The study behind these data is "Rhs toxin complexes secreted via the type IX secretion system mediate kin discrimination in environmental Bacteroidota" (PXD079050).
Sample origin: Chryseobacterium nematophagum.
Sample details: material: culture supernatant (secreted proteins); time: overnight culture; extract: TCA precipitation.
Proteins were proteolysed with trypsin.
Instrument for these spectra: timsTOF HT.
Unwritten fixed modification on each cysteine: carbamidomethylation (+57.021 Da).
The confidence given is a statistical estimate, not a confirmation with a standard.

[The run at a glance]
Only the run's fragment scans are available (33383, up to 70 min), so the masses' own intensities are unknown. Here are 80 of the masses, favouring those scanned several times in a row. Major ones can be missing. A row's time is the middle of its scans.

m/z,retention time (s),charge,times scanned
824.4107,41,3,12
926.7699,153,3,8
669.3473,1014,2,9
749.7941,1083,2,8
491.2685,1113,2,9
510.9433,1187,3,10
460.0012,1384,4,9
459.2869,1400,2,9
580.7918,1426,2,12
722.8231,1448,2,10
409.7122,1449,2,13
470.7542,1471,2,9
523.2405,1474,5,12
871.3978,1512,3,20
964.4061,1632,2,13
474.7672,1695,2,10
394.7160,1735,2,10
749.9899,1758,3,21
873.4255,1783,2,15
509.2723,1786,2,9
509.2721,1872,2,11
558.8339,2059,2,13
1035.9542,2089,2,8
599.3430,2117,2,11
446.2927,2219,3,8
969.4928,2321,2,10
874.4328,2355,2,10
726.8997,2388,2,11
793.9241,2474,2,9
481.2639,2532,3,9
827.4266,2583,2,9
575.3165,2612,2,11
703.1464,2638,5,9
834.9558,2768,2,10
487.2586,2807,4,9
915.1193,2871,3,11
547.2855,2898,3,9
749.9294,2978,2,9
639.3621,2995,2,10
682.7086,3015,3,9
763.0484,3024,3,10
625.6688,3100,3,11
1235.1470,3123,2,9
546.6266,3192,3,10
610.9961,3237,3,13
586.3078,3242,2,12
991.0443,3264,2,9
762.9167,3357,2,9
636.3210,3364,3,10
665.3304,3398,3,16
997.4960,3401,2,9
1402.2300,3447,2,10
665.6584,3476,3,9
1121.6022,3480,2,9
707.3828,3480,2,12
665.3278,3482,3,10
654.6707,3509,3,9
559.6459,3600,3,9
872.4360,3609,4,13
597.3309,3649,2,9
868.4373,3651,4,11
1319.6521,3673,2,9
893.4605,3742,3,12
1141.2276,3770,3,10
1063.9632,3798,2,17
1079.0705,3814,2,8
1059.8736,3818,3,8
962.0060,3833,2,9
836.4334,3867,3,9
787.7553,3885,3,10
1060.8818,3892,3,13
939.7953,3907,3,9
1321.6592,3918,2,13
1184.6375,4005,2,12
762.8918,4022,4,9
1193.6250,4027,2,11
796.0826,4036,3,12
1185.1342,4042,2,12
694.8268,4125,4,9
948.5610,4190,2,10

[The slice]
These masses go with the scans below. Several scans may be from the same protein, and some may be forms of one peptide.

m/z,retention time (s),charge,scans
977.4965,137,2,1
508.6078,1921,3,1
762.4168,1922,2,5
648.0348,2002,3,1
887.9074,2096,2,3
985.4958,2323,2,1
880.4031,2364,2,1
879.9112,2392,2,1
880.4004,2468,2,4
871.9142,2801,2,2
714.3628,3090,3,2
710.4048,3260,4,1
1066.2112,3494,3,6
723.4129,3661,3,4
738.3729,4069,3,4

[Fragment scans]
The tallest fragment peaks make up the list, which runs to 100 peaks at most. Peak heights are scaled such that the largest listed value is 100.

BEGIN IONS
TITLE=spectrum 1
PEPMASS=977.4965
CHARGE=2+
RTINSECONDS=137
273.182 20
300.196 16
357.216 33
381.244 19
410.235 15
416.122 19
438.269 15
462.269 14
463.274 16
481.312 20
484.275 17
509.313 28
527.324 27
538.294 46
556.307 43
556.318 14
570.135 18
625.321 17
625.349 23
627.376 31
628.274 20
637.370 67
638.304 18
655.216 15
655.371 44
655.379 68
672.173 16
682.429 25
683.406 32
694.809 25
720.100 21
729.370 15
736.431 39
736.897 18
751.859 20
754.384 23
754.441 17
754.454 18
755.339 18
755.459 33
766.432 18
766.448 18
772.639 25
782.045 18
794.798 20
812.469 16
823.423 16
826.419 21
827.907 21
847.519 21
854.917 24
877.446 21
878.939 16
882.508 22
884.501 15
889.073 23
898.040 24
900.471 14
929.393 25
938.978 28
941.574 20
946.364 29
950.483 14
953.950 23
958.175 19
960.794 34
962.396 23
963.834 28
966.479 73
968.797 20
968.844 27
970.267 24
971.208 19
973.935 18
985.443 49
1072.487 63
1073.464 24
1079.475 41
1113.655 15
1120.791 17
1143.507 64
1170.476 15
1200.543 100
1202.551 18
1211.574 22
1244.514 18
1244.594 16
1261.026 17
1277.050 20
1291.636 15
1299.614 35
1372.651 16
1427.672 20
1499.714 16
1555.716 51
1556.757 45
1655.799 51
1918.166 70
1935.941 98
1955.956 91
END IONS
Peak labels:
y4	462.269
y5 +Y	625.349
y6 +E	754.384
y8 +CA	985.443
y9 +S	1072.487
y10 +A	1143.507
y11 +G	1200.543
y12 +V	1299.614
y14 +GA	1427.672
y16 +GA	1555.716
y17^2 +V	827.907
y18^2 +V	877.446
b3 +VTV	300.196
b6 +VGA	527.324
b8 +GA	655.379
b9 +V	754.441
b11 +GA	882.508
b4-18	381.244
b5-18	438.269
b6-18	509.313
b8-18	637.370
b9-18	736.431
int. TVVG	357.216
Likeliest peptide: VTVVGAGAVGASCAEYIAMK
Certainty: 99%
From: Malate dehydrogenase (D1631_07460, A0A3M7LBH1)

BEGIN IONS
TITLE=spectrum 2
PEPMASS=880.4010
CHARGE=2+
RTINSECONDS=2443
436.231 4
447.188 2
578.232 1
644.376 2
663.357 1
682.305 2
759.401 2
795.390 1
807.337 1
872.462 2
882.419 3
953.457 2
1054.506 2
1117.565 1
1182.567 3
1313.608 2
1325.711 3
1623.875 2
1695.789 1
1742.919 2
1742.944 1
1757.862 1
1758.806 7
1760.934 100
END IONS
Peak labels:
y6	682.305
y7 +L	795.390
y8 +S	882.419
y9 +A	953.457
y10 +T	1054.506
y11 +Q	1182.567
y12 +M	1313.608
b4	447.188
b5 +M	578.232
b7 +QT	807.337
Likeliest peptide: AM(+15.99)DLMQTASLN(+0.98)GFDTK
Certainty: 80%
Runners-up: anything else - 20%
From: Malate dehydrogenase (D1631_07460, A0A3M7LBH1), if the peptide is right

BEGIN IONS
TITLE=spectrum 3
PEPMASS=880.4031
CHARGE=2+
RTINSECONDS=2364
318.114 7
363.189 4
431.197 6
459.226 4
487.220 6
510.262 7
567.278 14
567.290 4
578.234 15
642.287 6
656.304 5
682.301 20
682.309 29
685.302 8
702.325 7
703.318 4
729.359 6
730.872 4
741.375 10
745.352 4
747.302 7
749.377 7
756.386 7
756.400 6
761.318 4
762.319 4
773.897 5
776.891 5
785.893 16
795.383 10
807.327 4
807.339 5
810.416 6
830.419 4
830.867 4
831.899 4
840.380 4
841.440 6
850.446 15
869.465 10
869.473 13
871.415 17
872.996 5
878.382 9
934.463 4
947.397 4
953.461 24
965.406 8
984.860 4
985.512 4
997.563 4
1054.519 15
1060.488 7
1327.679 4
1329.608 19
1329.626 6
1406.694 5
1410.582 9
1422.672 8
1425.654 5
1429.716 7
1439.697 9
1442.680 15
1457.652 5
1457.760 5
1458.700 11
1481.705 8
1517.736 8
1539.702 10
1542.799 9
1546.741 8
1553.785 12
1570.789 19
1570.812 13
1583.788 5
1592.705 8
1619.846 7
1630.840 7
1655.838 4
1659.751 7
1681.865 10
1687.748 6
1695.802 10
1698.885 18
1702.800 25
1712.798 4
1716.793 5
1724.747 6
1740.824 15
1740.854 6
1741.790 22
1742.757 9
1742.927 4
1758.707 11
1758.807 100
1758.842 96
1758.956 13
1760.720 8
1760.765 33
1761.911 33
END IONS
Peak labels:
y3 +DTK	363.189
y4 +F	510.262
y5 +G	567.278
y6 +N(+0.98)	682.301
y7 +L	795.383
y9 +AS	953.461
y10 +T	1054.519
y12 +M(+15.99)Q	1329.608
y13 +L	1442.680
b3 +AMD	318.114
b4 +L	431.197
b5 +M(+15.99)	578.234
b7 +QT	807.339
b8 +A	878.382
b9 +S	965.406
y12-18^2	656.304
y13-17	1425.654
y14-18	1539.702
b9-18	947.397
b10-18	1060.488
Likeliest peptide: AMDLM(+15.99)QTASLN(+0.98)GFDTK
Certainty: 99%
From: Malate dehydrogenase (D1631_07460, A0A3M7LBH1)

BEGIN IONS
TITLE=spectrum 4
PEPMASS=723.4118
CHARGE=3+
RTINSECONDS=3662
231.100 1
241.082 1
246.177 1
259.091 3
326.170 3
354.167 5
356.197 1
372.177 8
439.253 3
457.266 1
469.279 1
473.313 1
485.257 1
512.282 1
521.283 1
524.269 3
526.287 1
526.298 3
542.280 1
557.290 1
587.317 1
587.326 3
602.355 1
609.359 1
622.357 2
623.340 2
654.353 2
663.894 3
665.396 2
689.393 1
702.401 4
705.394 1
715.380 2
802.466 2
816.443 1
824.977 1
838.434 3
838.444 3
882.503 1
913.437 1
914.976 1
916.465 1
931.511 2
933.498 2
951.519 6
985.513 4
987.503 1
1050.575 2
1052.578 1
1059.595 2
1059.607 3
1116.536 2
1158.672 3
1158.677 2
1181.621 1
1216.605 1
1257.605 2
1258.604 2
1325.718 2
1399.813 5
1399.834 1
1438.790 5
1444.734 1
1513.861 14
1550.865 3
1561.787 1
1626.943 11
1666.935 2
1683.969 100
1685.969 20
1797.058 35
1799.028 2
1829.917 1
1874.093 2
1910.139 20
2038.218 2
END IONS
Peak labels:
y2 +VK	246.177
y4 +NL	473.313
y5 +E	602.355
y7 +VT	802.466
y8 +E	931.511
y9 +K	1059.607
y10 +V	1158.672
y13 +AGI	1399.813
y14 +N	1513.861
y15 +I	1626.943
y16 +G	1683.969
y17 +I	1797.058
y18 +L	1910.139
b2 +EE	259.091
b3 +L	372.177
b4 +I	485.257
b5 +G	542.280
y16-17	1666.935
b2-18	241.082
b3-18	354.167
b5-18	524.269
a2	231.100
a4	457.266
Likeliest peptide: EELIGINAGIVKEVTENLVK
Certainty: 99%
From: Malate dehydrogenase (D1631_07460, A0A3M7LBH1)
Probable co-eluting peptide: DKVIMPTEAMVLNTFESIK, charge 3, m/z 722.71; its peaks: b5 587.326, y5 623.340, y7 838.434, y8 951.519, y10 1181.621

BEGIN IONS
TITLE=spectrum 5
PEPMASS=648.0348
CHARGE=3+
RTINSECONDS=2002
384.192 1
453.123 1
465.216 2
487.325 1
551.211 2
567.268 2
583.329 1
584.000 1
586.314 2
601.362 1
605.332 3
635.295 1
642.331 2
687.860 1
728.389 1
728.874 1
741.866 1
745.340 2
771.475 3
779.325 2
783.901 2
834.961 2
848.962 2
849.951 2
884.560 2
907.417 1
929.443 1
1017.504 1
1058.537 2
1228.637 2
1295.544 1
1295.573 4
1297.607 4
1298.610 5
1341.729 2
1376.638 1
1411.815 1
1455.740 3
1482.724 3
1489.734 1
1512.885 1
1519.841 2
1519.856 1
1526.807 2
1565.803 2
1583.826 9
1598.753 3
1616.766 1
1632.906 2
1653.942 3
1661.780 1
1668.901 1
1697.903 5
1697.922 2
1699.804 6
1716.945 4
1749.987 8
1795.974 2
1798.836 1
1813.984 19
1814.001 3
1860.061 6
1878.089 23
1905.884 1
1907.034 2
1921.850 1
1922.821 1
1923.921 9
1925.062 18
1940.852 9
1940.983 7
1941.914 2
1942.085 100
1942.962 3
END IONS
Peak labels:
y5	487.325
y6 +N	601.362
y8 +GI	771.475
y9 +I	884.560
y13	1411.815
y14 +T	1512.885
y16 +GM(+15.99)	1716.945
y17 +P	1813.984
y17^3	605.332
b9	1058.537
b10^2 +I	586.314
b11 +G	1228.637
b12 +I	1341.729
b13 +N	1455.740
b13^2	728.389
b14 +A	1526.807
b15 +G	1583.826
b16^2 +I	848.962
b17 +V	1795.974
y16-18^2	849.951
y17-64	1749.987
b15-18	1565.803
b15-17^2	783.901
b16-64	1632.906
precursor	1942.085
Likeliest peptide: KPGM(+15.99)TREELIGINAGIVK
Certainty: 99%
From: Malate dehydrogenase (D1631_07460, A0A3M7LBH1)

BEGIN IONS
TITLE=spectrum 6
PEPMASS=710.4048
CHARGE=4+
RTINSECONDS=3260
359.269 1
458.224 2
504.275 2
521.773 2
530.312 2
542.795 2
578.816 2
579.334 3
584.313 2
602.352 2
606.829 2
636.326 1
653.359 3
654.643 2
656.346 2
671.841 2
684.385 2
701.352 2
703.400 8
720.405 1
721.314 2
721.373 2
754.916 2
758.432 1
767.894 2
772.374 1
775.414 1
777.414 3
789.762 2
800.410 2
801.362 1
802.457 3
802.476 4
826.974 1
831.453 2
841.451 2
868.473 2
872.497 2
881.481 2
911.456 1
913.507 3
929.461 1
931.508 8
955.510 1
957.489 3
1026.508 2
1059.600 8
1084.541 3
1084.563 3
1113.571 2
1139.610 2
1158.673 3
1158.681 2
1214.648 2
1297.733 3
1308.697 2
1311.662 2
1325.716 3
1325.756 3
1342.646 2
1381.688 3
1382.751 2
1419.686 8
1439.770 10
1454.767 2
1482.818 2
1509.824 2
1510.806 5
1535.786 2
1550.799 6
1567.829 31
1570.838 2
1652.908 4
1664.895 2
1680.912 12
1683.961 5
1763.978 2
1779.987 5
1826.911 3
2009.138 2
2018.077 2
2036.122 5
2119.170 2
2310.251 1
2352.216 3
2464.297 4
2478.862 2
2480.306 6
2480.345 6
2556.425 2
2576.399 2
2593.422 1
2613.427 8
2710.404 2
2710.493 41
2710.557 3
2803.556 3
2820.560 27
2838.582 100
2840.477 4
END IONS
Against scan 4, the neutral mass is about 670.38 Da heavier. Recurring here: that scan's y5, y7, y8, y9, y10 and y16. Moved by the same mass: that scan's b2 to 929.461 (b8 here).
Peak labels:
y3 +LVK	359.269
y5 +EN	602.352
y6 +T	703.400
y7 +V	802.476
y8 +E	931.508
y9 +K	1059.600
y9^2	530.312
y10 +V	1158.673
y16	1683.961
y23	2556.425
y24 +G	2613.427
y25 +P	2710.493
b7	800.410
b8 +E	929.461
b9^2 +L	521.773
b11^2 +IG	606.829
b12 +I	1325.716
b13 +N	1439.770
b14 +A	1510.806
b14^3	504.275
b15 +G	1567.829
b16 +I	1680.912
b17 +V	1779.987
b23	2480.306
b24 +L	2593.422
y8-18	913.507
b6-18	653.359
b8-18	911.456
b12-17	1308.697
b15-17	1550.799
b15-18^2	775.414
b17-18^2	881.481
b20-17	2119.170
b24-17	2576.399
a12	1297.733
a14	1482.818
a16	1652.908
precursor	2838.582
int. TENL	458.224
Likeliest peptide: KPGMTREELIGINAGIVKEVTENLVK
Certainty: 99%
From: Malate dehydrogenase (D1631_07460, A0A3M7LBH1)

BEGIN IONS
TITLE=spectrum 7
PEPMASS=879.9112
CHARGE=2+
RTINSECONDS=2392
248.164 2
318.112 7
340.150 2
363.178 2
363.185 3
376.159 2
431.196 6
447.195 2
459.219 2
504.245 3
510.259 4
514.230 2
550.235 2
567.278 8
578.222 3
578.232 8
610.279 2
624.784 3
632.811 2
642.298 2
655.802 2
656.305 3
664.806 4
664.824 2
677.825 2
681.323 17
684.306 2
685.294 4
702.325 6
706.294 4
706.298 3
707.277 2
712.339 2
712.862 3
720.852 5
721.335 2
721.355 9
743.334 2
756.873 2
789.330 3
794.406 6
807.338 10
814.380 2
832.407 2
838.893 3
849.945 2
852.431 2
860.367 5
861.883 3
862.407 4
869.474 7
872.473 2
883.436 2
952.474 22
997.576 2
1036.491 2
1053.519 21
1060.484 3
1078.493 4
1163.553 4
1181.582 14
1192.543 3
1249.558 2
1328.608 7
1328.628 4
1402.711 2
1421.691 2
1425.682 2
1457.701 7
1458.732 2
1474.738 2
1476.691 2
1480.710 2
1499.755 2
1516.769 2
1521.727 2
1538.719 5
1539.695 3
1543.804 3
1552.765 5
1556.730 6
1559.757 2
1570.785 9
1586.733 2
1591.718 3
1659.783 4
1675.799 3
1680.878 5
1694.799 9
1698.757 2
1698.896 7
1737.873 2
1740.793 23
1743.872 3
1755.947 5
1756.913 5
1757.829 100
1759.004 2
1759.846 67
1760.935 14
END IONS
Against scan 3, this peptide measures about 0.98 Da lighter. Shared peaks include scan 3's b3, b4, b5, b7, y3, y4 and y5. Shifted by that mass: scan 3's y6 to 681.323, y7 to 794.406, y9 to 952.474, y10 to 1053.519, y12 to 1328.608.
Peak labels:
y2 +TK	248.164
y3 +D	363.185
y4 +F	510.259
y5 +G	567.278
y6 +N	681.323
y7 +L	794.406
y9 +AS	952.474
y10 +T	1053.519
y11 +Q	1181.582
y12 +M(+15.99)	1328.608
y12^2	664.806
y13^2 +L	721.355
y14 +D	1556.730
b3 +AMD	318.112
b4 +L	431.196
b5 +M(+15.99)	578.232
b6 +Q	706.294
b7 +T	807.338
b10 +ASL	1078.493
b11 +N	1192.543
b12 +G	1249.558
y10-17	1036.491
y12-64^2	632.811
y12-18^2	655.802
y12-17^2	656.305
y14-18	1538.719
y14-17	1539.695
b7-18	789.330
b8-64	814.380
b8-18	860.367
b10-18	1060.484
a5	550.235
Likeliest peptide: AMDLM(+15.99)QTASLNGFDTK
Certainty: 99%
From: Malate dehydrogenase (D1631_07460, A0A3M7LBH1)

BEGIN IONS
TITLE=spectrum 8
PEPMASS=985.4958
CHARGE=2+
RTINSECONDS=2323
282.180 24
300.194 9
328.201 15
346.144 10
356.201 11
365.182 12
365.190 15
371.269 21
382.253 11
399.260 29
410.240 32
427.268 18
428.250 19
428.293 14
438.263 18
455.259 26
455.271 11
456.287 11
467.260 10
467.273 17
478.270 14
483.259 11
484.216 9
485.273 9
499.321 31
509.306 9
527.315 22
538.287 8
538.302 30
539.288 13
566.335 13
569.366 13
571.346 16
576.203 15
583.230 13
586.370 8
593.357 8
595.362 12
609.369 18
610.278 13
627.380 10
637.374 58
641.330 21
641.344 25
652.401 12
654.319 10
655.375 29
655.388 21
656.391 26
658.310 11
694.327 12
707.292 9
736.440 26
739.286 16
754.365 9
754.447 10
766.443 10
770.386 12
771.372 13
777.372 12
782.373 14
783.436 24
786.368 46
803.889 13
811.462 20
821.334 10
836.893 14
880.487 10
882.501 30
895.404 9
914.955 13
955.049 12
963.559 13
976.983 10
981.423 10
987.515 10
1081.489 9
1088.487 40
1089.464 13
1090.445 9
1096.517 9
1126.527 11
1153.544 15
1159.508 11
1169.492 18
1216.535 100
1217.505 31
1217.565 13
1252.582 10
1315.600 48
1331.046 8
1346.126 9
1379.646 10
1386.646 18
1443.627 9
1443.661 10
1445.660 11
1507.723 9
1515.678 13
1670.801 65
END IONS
Against scan 1, this peptide measures about 16.00 Da heavier. Shared peaks include scan 1's b3, b6, b8, b9 and b11. Shifted by that mass: that scan's y4 to 478.270, y6 to 770.386, y9 to 1088.487, y10 to 1159.508, y11 to 1216.535.
Peak labels:
y3 +AM(+15.99)K	365.182
y4 +I	478.270
y5 +Y	641.330
y6 +E	770.386
y9 +SCA	1088.487
y10 +A	1159.508
y11 +G	1216.535
y12 +V	1315.600
y12^2	658.310
y13 +A	1386.646
y14 +G	1443.661
y16^2 +GA	786.368
y17 +V	1670.801
b3 +VTV	300.194
b4 +V	399.260
b5 +G	456.287
b6 +A	527.315
b8 +GA	655.375
b9 +V	754.447
b10 +G	811.462
b11 +A	882.501
y16-64	1507.723
y16-64^2	754.365
y16-18^2	777.372
b3-18	282.180
b5-18	438.263
b6-18	509.306
b7-18	566.335
b8-18	637.374
b9-18	736.440
a6	499.321
a8	627.380
precursor-17^2	976.983
Likeliest peptide: VTVVGAGAVGASCAEYIAM(+15.99)K
Certainty: 99%
From: Malate dehydrogenase (D1631_07460, A0A3M7LBH1)

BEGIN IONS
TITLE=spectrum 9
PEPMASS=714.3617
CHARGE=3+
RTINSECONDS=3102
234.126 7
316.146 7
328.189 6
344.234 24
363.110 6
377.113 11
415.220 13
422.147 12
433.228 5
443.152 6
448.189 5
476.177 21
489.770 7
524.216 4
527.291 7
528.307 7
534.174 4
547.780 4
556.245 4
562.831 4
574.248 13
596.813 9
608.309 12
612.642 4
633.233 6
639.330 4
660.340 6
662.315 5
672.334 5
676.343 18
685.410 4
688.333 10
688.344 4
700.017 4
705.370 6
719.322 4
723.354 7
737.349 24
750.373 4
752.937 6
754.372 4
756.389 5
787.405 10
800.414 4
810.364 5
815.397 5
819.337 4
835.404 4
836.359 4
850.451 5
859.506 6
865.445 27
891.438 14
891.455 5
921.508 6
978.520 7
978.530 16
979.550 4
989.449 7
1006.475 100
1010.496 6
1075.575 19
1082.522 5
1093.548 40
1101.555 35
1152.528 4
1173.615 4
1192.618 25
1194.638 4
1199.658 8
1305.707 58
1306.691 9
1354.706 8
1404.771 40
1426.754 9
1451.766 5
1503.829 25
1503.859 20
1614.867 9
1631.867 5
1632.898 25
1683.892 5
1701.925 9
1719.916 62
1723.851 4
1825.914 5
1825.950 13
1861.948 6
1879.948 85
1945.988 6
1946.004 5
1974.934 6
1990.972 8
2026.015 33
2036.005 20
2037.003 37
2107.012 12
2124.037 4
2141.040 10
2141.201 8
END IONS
Peak labels:
y6	608.309
y7 +E	737.349
y8 +K	865.445
y8^2	433.228
y9 +I	978.530
y9^2	489.770
y10 +D	1093.548
y11 +V	1192.618
y11^2	596.813
y12 +L	1305.707
y13 +V	1404.771
y14 +V	1503.829
y15 +E	1632.898
y16 +S	1719.916
y17 +C	1879.948
y18^3 +F	676.343
b3 +NFC	422.147
b7	836.359
y3-17	316.146
y7-18	719.322
y15-18	1614.867
y16-18	1701.925
y17-18	1861.948
b7-17	819.337
b18-17^2	989.449
a2	234.126
int. EVV	328.189
int. CSE	377.113
int. SEVV	415.220
Likeliest peptide: NFCSEVVLVDIKEGFAEGK
Certainty: 99%
From: Malate dehydrogenase (D1631_07460, A0A3M7LBH1)

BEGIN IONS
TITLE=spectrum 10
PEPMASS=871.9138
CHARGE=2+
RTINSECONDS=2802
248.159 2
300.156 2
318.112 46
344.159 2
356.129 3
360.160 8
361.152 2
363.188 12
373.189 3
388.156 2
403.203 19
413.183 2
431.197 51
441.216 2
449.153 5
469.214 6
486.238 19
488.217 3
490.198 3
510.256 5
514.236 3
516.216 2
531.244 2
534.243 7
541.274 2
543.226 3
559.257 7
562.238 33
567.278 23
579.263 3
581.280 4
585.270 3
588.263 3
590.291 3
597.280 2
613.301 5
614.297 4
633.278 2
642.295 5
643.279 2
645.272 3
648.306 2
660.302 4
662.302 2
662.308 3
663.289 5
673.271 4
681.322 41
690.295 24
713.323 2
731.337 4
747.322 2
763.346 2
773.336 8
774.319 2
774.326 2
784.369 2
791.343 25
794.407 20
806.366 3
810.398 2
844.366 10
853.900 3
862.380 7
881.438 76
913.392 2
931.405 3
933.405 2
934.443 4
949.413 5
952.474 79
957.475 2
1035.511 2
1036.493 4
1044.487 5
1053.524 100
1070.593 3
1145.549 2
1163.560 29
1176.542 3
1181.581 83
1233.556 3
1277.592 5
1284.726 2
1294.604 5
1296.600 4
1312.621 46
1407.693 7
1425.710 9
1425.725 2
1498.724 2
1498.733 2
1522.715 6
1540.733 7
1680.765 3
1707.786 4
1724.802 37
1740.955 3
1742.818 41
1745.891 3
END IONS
Compared with scan 7, this peptide measures about 15.99 Da lighter. Recurring here: that scan's y3, y4, y5, y6, y7, y9, y10 and y11. Moved by the same mass: that scan's b5 to 562.238, b6 to 690.295, b7 to 791.343, b11 to 1176.542, b12 to 1233.556.
Peak labels:
y2 +TK	248.159
y3 +D	363.188
y4 +F	510.256
y5 +G	567.278
y6 +N	681.322
y7 +L	794.407
y8 +S	881.438
y9 +A	952.474
y10 +T	1053.524
y11 +Q	1181.581
y12 +M	1312.621
y13 +L	1425.710
y14 +D	1540.733
b3 +AMD	318.112
b4 +L	431.197
b5 +M	562.238
b6 +Q	690.295
b7 +T	791.343
b8 +A	862.380
b9 +S	949.413
b11 +LN	1176.542
b12 +G	1233.556
y10-18	1035.511
y10-17	1036.493
y11-18	1163.560
y12-18	1294.604
y12-17^2	648.306
y13-18	1407.693
y14-18	1522.715
b4-18	413.183
b6-17	673.271
b7-18	773.336
b7-17	774.319
b8-18	844.366
b9-18	931.405
b10-18	1044.487
a4	403.203
a5	534.243
a6	662.302
a7	763.346
precursor	1742.818
int. MDL	360.160
int. MQT	361.152
int. LMQ	373.189
int. DLMQ	488.217
Likeliest peptide: AMDLMQTASLNGFDTK
Certainty: 99%
From: Malate dehydrogenase (D1631_07460, A0A3M7LBH1)

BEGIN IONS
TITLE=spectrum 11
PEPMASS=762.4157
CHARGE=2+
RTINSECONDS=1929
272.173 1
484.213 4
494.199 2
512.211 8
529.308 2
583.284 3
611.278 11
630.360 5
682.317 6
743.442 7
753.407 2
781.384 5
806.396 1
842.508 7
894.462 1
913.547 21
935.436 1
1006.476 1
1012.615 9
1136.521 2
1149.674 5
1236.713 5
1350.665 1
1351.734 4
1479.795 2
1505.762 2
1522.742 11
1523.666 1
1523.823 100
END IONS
Peak labels:
y2 +PR	272.173
y5 +SGI	529.308
y6 +T	630.360
y7 +I	743.442
y8 +V	842.508
y9 +A	913.547
y10 +V	1012.615
y11 +H	1149.674
y12 +S	1236.713
y13 +D	1351.734
b5	512.211
b6 +V	611.278
b7 +A	682.317
b8 +V	781.384
b9 +I	894.462
b5-18	494.199
a5	484.213
a6	583.284
precursor-18^2	753.407
precursor	1523.823
Likeliest peptide: TADSHVAVITSGIPR
Certainty: 99%
From: Malate dehydrogenase (D1631_07460, A0A3M7LBH1)

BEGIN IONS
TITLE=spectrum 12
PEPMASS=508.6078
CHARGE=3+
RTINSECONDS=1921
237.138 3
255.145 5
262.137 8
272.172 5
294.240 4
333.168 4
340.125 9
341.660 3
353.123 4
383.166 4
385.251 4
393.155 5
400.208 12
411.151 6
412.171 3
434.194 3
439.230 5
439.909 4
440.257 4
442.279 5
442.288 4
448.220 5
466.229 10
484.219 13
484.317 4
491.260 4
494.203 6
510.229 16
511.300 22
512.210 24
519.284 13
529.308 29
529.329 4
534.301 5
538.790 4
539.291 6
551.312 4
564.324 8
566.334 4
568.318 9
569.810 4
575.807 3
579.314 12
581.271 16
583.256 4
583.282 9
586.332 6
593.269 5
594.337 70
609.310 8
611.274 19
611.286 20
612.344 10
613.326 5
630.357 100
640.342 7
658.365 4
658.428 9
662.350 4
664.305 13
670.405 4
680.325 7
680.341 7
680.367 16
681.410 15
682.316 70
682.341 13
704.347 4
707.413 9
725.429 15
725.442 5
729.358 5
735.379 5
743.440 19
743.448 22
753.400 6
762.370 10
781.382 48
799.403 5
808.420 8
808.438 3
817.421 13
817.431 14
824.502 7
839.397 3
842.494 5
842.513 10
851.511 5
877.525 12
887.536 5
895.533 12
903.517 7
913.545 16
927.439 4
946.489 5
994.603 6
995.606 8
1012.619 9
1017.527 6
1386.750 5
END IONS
Same neutral mass as scan 11, in a different charge state and at about the same time. Shared peaks include scan 11's b8, y2, y5, y6, y7, y8, y9 and y10.
Peak labels:
y2 +PR	272.172
y3 +I	385.251
y4 +G	442.279
y5 +S	529.308
y6 +T	630.357
y7 +I	743.440
y8 +V	842.513
y9 +A	913.545
y10 +V	1012.619
b5	512.210
b6 +V	611.274
b7 +A	682.316
b7^2	341.660
b8 +V	781.382
y2-17	255.145
y5-18	511.300
y6-18	612.344
y6-17	613.326
y7-18	725.429
y8-18	824.502
y9-18	895.533
y10-18	994.603
y11-18^2	566.334
b5-18	494.203
b6-18	593.269
b7-18	664.305
a6	583.282
int. DSH	340.125
y10-18 13C	995.606
Likeliest peptide: TADSHVAVITSGIPR
Certainty: 90%
From: Malate dehydrogenase (D1631_07460, A0A3M7LBH1)
Probable co-eluting peptide: SLHTLFGDK, charge 2, m/z 509.27; its peaks: b4 439.230, y4 466.229, y5 579.314, y7 817.421

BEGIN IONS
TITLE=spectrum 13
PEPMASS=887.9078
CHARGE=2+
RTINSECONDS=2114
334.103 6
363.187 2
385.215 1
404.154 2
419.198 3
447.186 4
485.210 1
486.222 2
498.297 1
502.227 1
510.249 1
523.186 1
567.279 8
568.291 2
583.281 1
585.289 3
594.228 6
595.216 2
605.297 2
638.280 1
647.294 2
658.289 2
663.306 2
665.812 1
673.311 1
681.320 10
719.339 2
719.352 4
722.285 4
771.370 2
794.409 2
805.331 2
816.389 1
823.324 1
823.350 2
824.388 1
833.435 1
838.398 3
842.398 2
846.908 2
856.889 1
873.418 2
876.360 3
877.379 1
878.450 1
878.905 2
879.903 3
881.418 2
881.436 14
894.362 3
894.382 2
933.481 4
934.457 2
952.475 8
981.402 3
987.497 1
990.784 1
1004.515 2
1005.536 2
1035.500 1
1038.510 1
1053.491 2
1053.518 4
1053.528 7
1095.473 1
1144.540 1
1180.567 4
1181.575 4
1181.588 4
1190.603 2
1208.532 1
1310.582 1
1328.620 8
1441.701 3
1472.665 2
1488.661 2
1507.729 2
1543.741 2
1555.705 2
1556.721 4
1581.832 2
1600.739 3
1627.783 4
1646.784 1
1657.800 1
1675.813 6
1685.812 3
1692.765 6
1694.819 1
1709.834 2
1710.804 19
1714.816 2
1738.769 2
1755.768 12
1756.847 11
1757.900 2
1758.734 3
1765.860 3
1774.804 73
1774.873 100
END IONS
Against scan 7, this peptide measures about 15.99 Da heavier. Shared peaks include that scan's y5, y6, y7, y9, y10, y11, y12 and y14. Shifted by that mass: scan 7's b3 to 334.103, b4 to 447.186, b5 to 594.228, b6 to 722.285, b7 to 823.324.
Peak labels:
y3 +DTK	363.187
y4 +F	510.249
y5 +G	567.279
y6 +N	681.320
y7 +L	794.409
y8 +S	881.436
y9 +A	952.475
y10 +T	1053.518
y11 +Q	1181.575
y12 +M(+15.99)	1328.620
y13 +L	1441.701
y14 +D	1556.721
b3 +AM(+15.99)D	334.103
b4 +L	447.186
b5 +M(+15.99)	594.228
b6 +Q	722.285
b7 +T	823.324
b8 +A	894.362
b9 +S	981.402
b11 +LN	1208.532
y6-18	663.306
y9-18	934.457
y10-18	1035.500
y12-18	1310.582
b6-64	658.289
b7-18	805.331
b8-18	876.360
a4	419.198
precursor-18^2	878.905
precursor	1774.804
int. M(+15.99)DLM(+15.99)	523.186
Likeliest peptide: AM(+15.99)DLM(+15.99)QTASLNGFDTK
Certainty: 99%
From: Malate dehydrogenase (D1631_07460, A0A3M7LBH1)
Probable co-eluting peptide: VPTSAEWATLNTNNTR, charge 2, m/z 887.94; its peaks: b6 585.289, y5 605.297, y6 719.339, b7 771.370, y8 933.481, y9 1004.515, y15 1675.813

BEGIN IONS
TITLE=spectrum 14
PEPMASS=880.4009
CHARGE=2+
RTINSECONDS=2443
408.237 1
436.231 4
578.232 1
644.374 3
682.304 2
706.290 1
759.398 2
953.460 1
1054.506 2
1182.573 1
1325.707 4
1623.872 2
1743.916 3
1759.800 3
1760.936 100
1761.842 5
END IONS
The same precursor as scan 3. Recurring here: scan 3's b5, y6, y9 and y10.
Peak labels:
y6	682.304
y9 +ASL	953.460
y10 +T	1054.506
y11 +Q	1182.573
b5	578.232
b6 +Q	706.290
precursor	1759.800
Likeliest peptide: AMDLM(+15.99)QTASLN(+0.98)GFDTK
Certainty: 60%
Runners-up: AM(+15.99)DLMQTASLN(+0.98)GFDTK - 25%; anything else - 15%
From: Malate dehydrogenase (D1631_07460, A0A3M7LBH1)

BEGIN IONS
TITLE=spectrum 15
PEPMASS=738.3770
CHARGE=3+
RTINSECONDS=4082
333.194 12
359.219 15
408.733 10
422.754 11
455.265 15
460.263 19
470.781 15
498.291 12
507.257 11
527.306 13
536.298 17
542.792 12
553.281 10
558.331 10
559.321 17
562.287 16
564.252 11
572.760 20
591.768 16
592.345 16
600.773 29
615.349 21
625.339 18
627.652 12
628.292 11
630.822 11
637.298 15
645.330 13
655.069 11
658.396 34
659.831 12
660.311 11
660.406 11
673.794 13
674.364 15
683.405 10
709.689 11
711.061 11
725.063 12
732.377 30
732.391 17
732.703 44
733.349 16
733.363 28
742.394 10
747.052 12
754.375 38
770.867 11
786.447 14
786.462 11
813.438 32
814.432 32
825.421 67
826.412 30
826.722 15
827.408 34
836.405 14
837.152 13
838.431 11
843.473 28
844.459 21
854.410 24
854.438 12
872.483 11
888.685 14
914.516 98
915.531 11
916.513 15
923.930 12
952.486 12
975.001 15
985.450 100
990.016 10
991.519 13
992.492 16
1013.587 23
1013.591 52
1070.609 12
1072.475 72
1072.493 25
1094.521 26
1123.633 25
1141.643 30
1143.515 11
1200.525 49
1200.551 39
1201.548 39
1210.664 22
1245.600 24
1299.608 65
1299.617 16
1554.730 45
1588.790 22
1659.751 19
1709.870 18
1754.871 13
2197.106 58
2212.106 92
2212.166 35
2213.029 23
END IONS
Relative to scan 1, this peptide measures about 259.13 Da heavier. The peaks in common include that scan's y5, y6, y8, y9, y10, y11 and y12. Moved by the same mass: that scan's b3 to 559.321 (b5 here), b6 to 786.447 (b8 here), b8 to 914.516 (b10 here), b9 to 1013.587 (b11 here), b11 to 1141.643 (b13 here).
Peak labels:
y5	625.339
y6 +E	754.375
y7 +A	825.421
y8 +C	985.450
y9 +S	1072.475
y10 +A	1143.515
y11 +G	1200.551
y11^2	600.773
y12 +V	1299.608
b4	460.263
b5 +V	559.321
b6 +V	658.396
b8 +GA	786.447
b9 +G	843.473
b10 +A	914.516
b11 +V	1013.587
b12 +G	1070.609
b13 +A	1141.643
b17	1588.790
y11-18^2	591.768
b11-18^2	498.291
b13-18	1123.633
b14-18	1210.664
precursor-18^3	732.377
precursor-17^3	732.703
y11 13C	1201.548
Likeliest peptide: MKVTVVGAGAVGASCAEYIAMK
Certainty: 99%
From: Malate dehydrogenase (D1631_07460, A0A3M7LBH1)

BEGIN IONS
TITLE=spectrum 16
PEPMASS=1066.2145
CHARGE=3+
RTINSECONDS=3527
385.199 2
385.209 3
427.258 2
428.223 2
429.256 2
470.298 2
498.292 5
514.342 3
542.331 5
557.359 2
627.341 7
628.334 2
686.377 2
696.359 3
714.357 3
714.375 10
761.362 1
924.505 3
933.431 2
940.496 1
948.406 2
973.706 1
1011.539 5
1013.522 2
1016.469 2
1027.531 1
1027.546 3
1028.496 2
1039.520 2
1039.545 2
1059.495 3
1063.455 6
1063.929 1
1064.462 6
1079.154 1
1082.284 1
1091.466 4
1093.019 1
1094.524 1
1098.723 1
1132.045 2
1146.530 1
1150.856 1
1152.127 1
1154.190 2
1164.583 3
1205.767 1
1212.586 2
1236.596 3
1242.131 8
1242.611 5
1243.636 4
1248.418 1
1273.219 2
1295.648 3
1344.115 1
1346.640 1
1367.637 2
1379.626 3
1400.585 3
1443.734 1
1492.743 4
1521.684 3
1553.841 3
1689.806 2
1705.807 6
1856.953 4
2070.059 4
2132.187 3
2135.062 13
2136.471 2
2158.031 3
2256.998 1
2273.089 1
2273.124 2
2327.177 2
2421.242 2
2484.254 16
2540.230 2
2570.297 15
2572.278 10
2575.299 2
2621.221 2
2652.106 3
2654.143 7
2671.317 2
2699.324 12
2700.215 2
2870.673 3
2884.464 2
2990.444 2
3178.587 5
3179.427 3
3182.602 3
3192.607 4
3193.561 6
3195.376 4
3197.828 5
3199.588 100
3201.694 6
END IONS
Peak labels:
y5	557.359
y15	1553.841
y18 +GM(+15.99)V	1856.953
y22	2273.124
y24^2 +PI	1242.131
y25 +S	2570.297
y26 +E	2699.324
b4	385.209
b5 +L	498.292
b6 +E	627.341
b7 +S	714.375
b9 +PI	924.505
b10 +S	1011.539
y20-17^2	1027.531
b7-18	696.359
a5	470.298
a7	686.377
Likeliest peptide: LAEALESPISDVDGM(+15.99)VIAAHSDTGMLPLLSK
Certainty: 80%
Runners-up: LAEALESPISDVDGMVIAAHSDTGM(+15.99)LPLLSK - 5%
From: Malate dehydrogenase (D1631_07460, A0A3M7LBH1)

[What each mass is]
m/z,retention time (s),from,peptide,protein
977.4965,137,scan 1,VTVVGAGAVGASCAEYIAMK,Malate dehydrogenase (A0A3M7LBH1)
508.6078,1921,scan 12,TADSHVAVITSGIPR,Malate dehydrogenase (A0A3M7LBH1)
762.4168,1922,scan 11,TADSHVAVITSGIPR,Malate dehydrogenase (A0A3M7LBH1)
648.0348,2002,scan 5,KPGM(+15.99)TREELIGINAGIVK,Malate dehydrogenase (A0A3M7LBH1)
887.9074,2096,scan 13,AM(+15.99)DLM(+15.99)QTASLNGFDTK,Malate dehydrogenase (A0A3M7LBH1)
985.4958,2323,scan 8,VTVVGAGAVGASCAEYIAM(+15.99)K,Malate dehydrogenase (A0A3M7LBH1)
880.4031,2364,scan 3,AMDLM(+15.99)QTASLN(+0.98)GFDTK,Malate dehydrogenase (A0A3M7LBH1)
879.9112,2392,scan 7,AMDLM(+15.99)QTASLNGFDTK,Malate dehydrogenase (A0A3M7LBH1)
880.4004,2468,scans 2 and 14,AM(+15.99)DLMQTASLN(+0.98)GFDTK (uncertain),"Malate dehydrogenase (A0A3M7LBH1), if the peptide is right"
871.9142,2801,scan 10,AMDLMQTASLNGFDTK,Malate dehydrogenase (A0A3M7LBH1)
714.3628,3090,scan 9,NFCSEVVLVDIKEGFAEGK,Malate dehydrogenase (A0A3M7LBH1)
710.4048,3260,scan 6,KPGMTREELIGINAGIVKEVTENLVK,Malate dehydrogenase (A0A3M7LBH1)
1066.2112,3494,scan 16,LAEALESPISDVDGM(+15.99)VIAAHSDTGMLPLLSK (site uncertain),Malate dehydrogenase (A0A3M7LBH1)
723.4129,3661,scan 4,EELIGINAGIVKEVTENLVK,Malate dehydrogenase (A0A3M7LBH1)
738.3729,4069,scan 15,MKVTVVGAGAVGASCAEYIAMK,Malate dehydrogenase (A0A3M7LBH1)

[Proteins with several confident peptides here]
- Scans 1, 3, 4, 5, 6, 7, 8, 9, 10, 11, 12, 13, 14, 15 and 16: 9 peptides of Malate dehydrogenase (D1631_07460, A0A3M7LBH1). These scans cover residues 1-57, 68-108 and 156-186 of its 308 residues. Scan 2 may belong here too.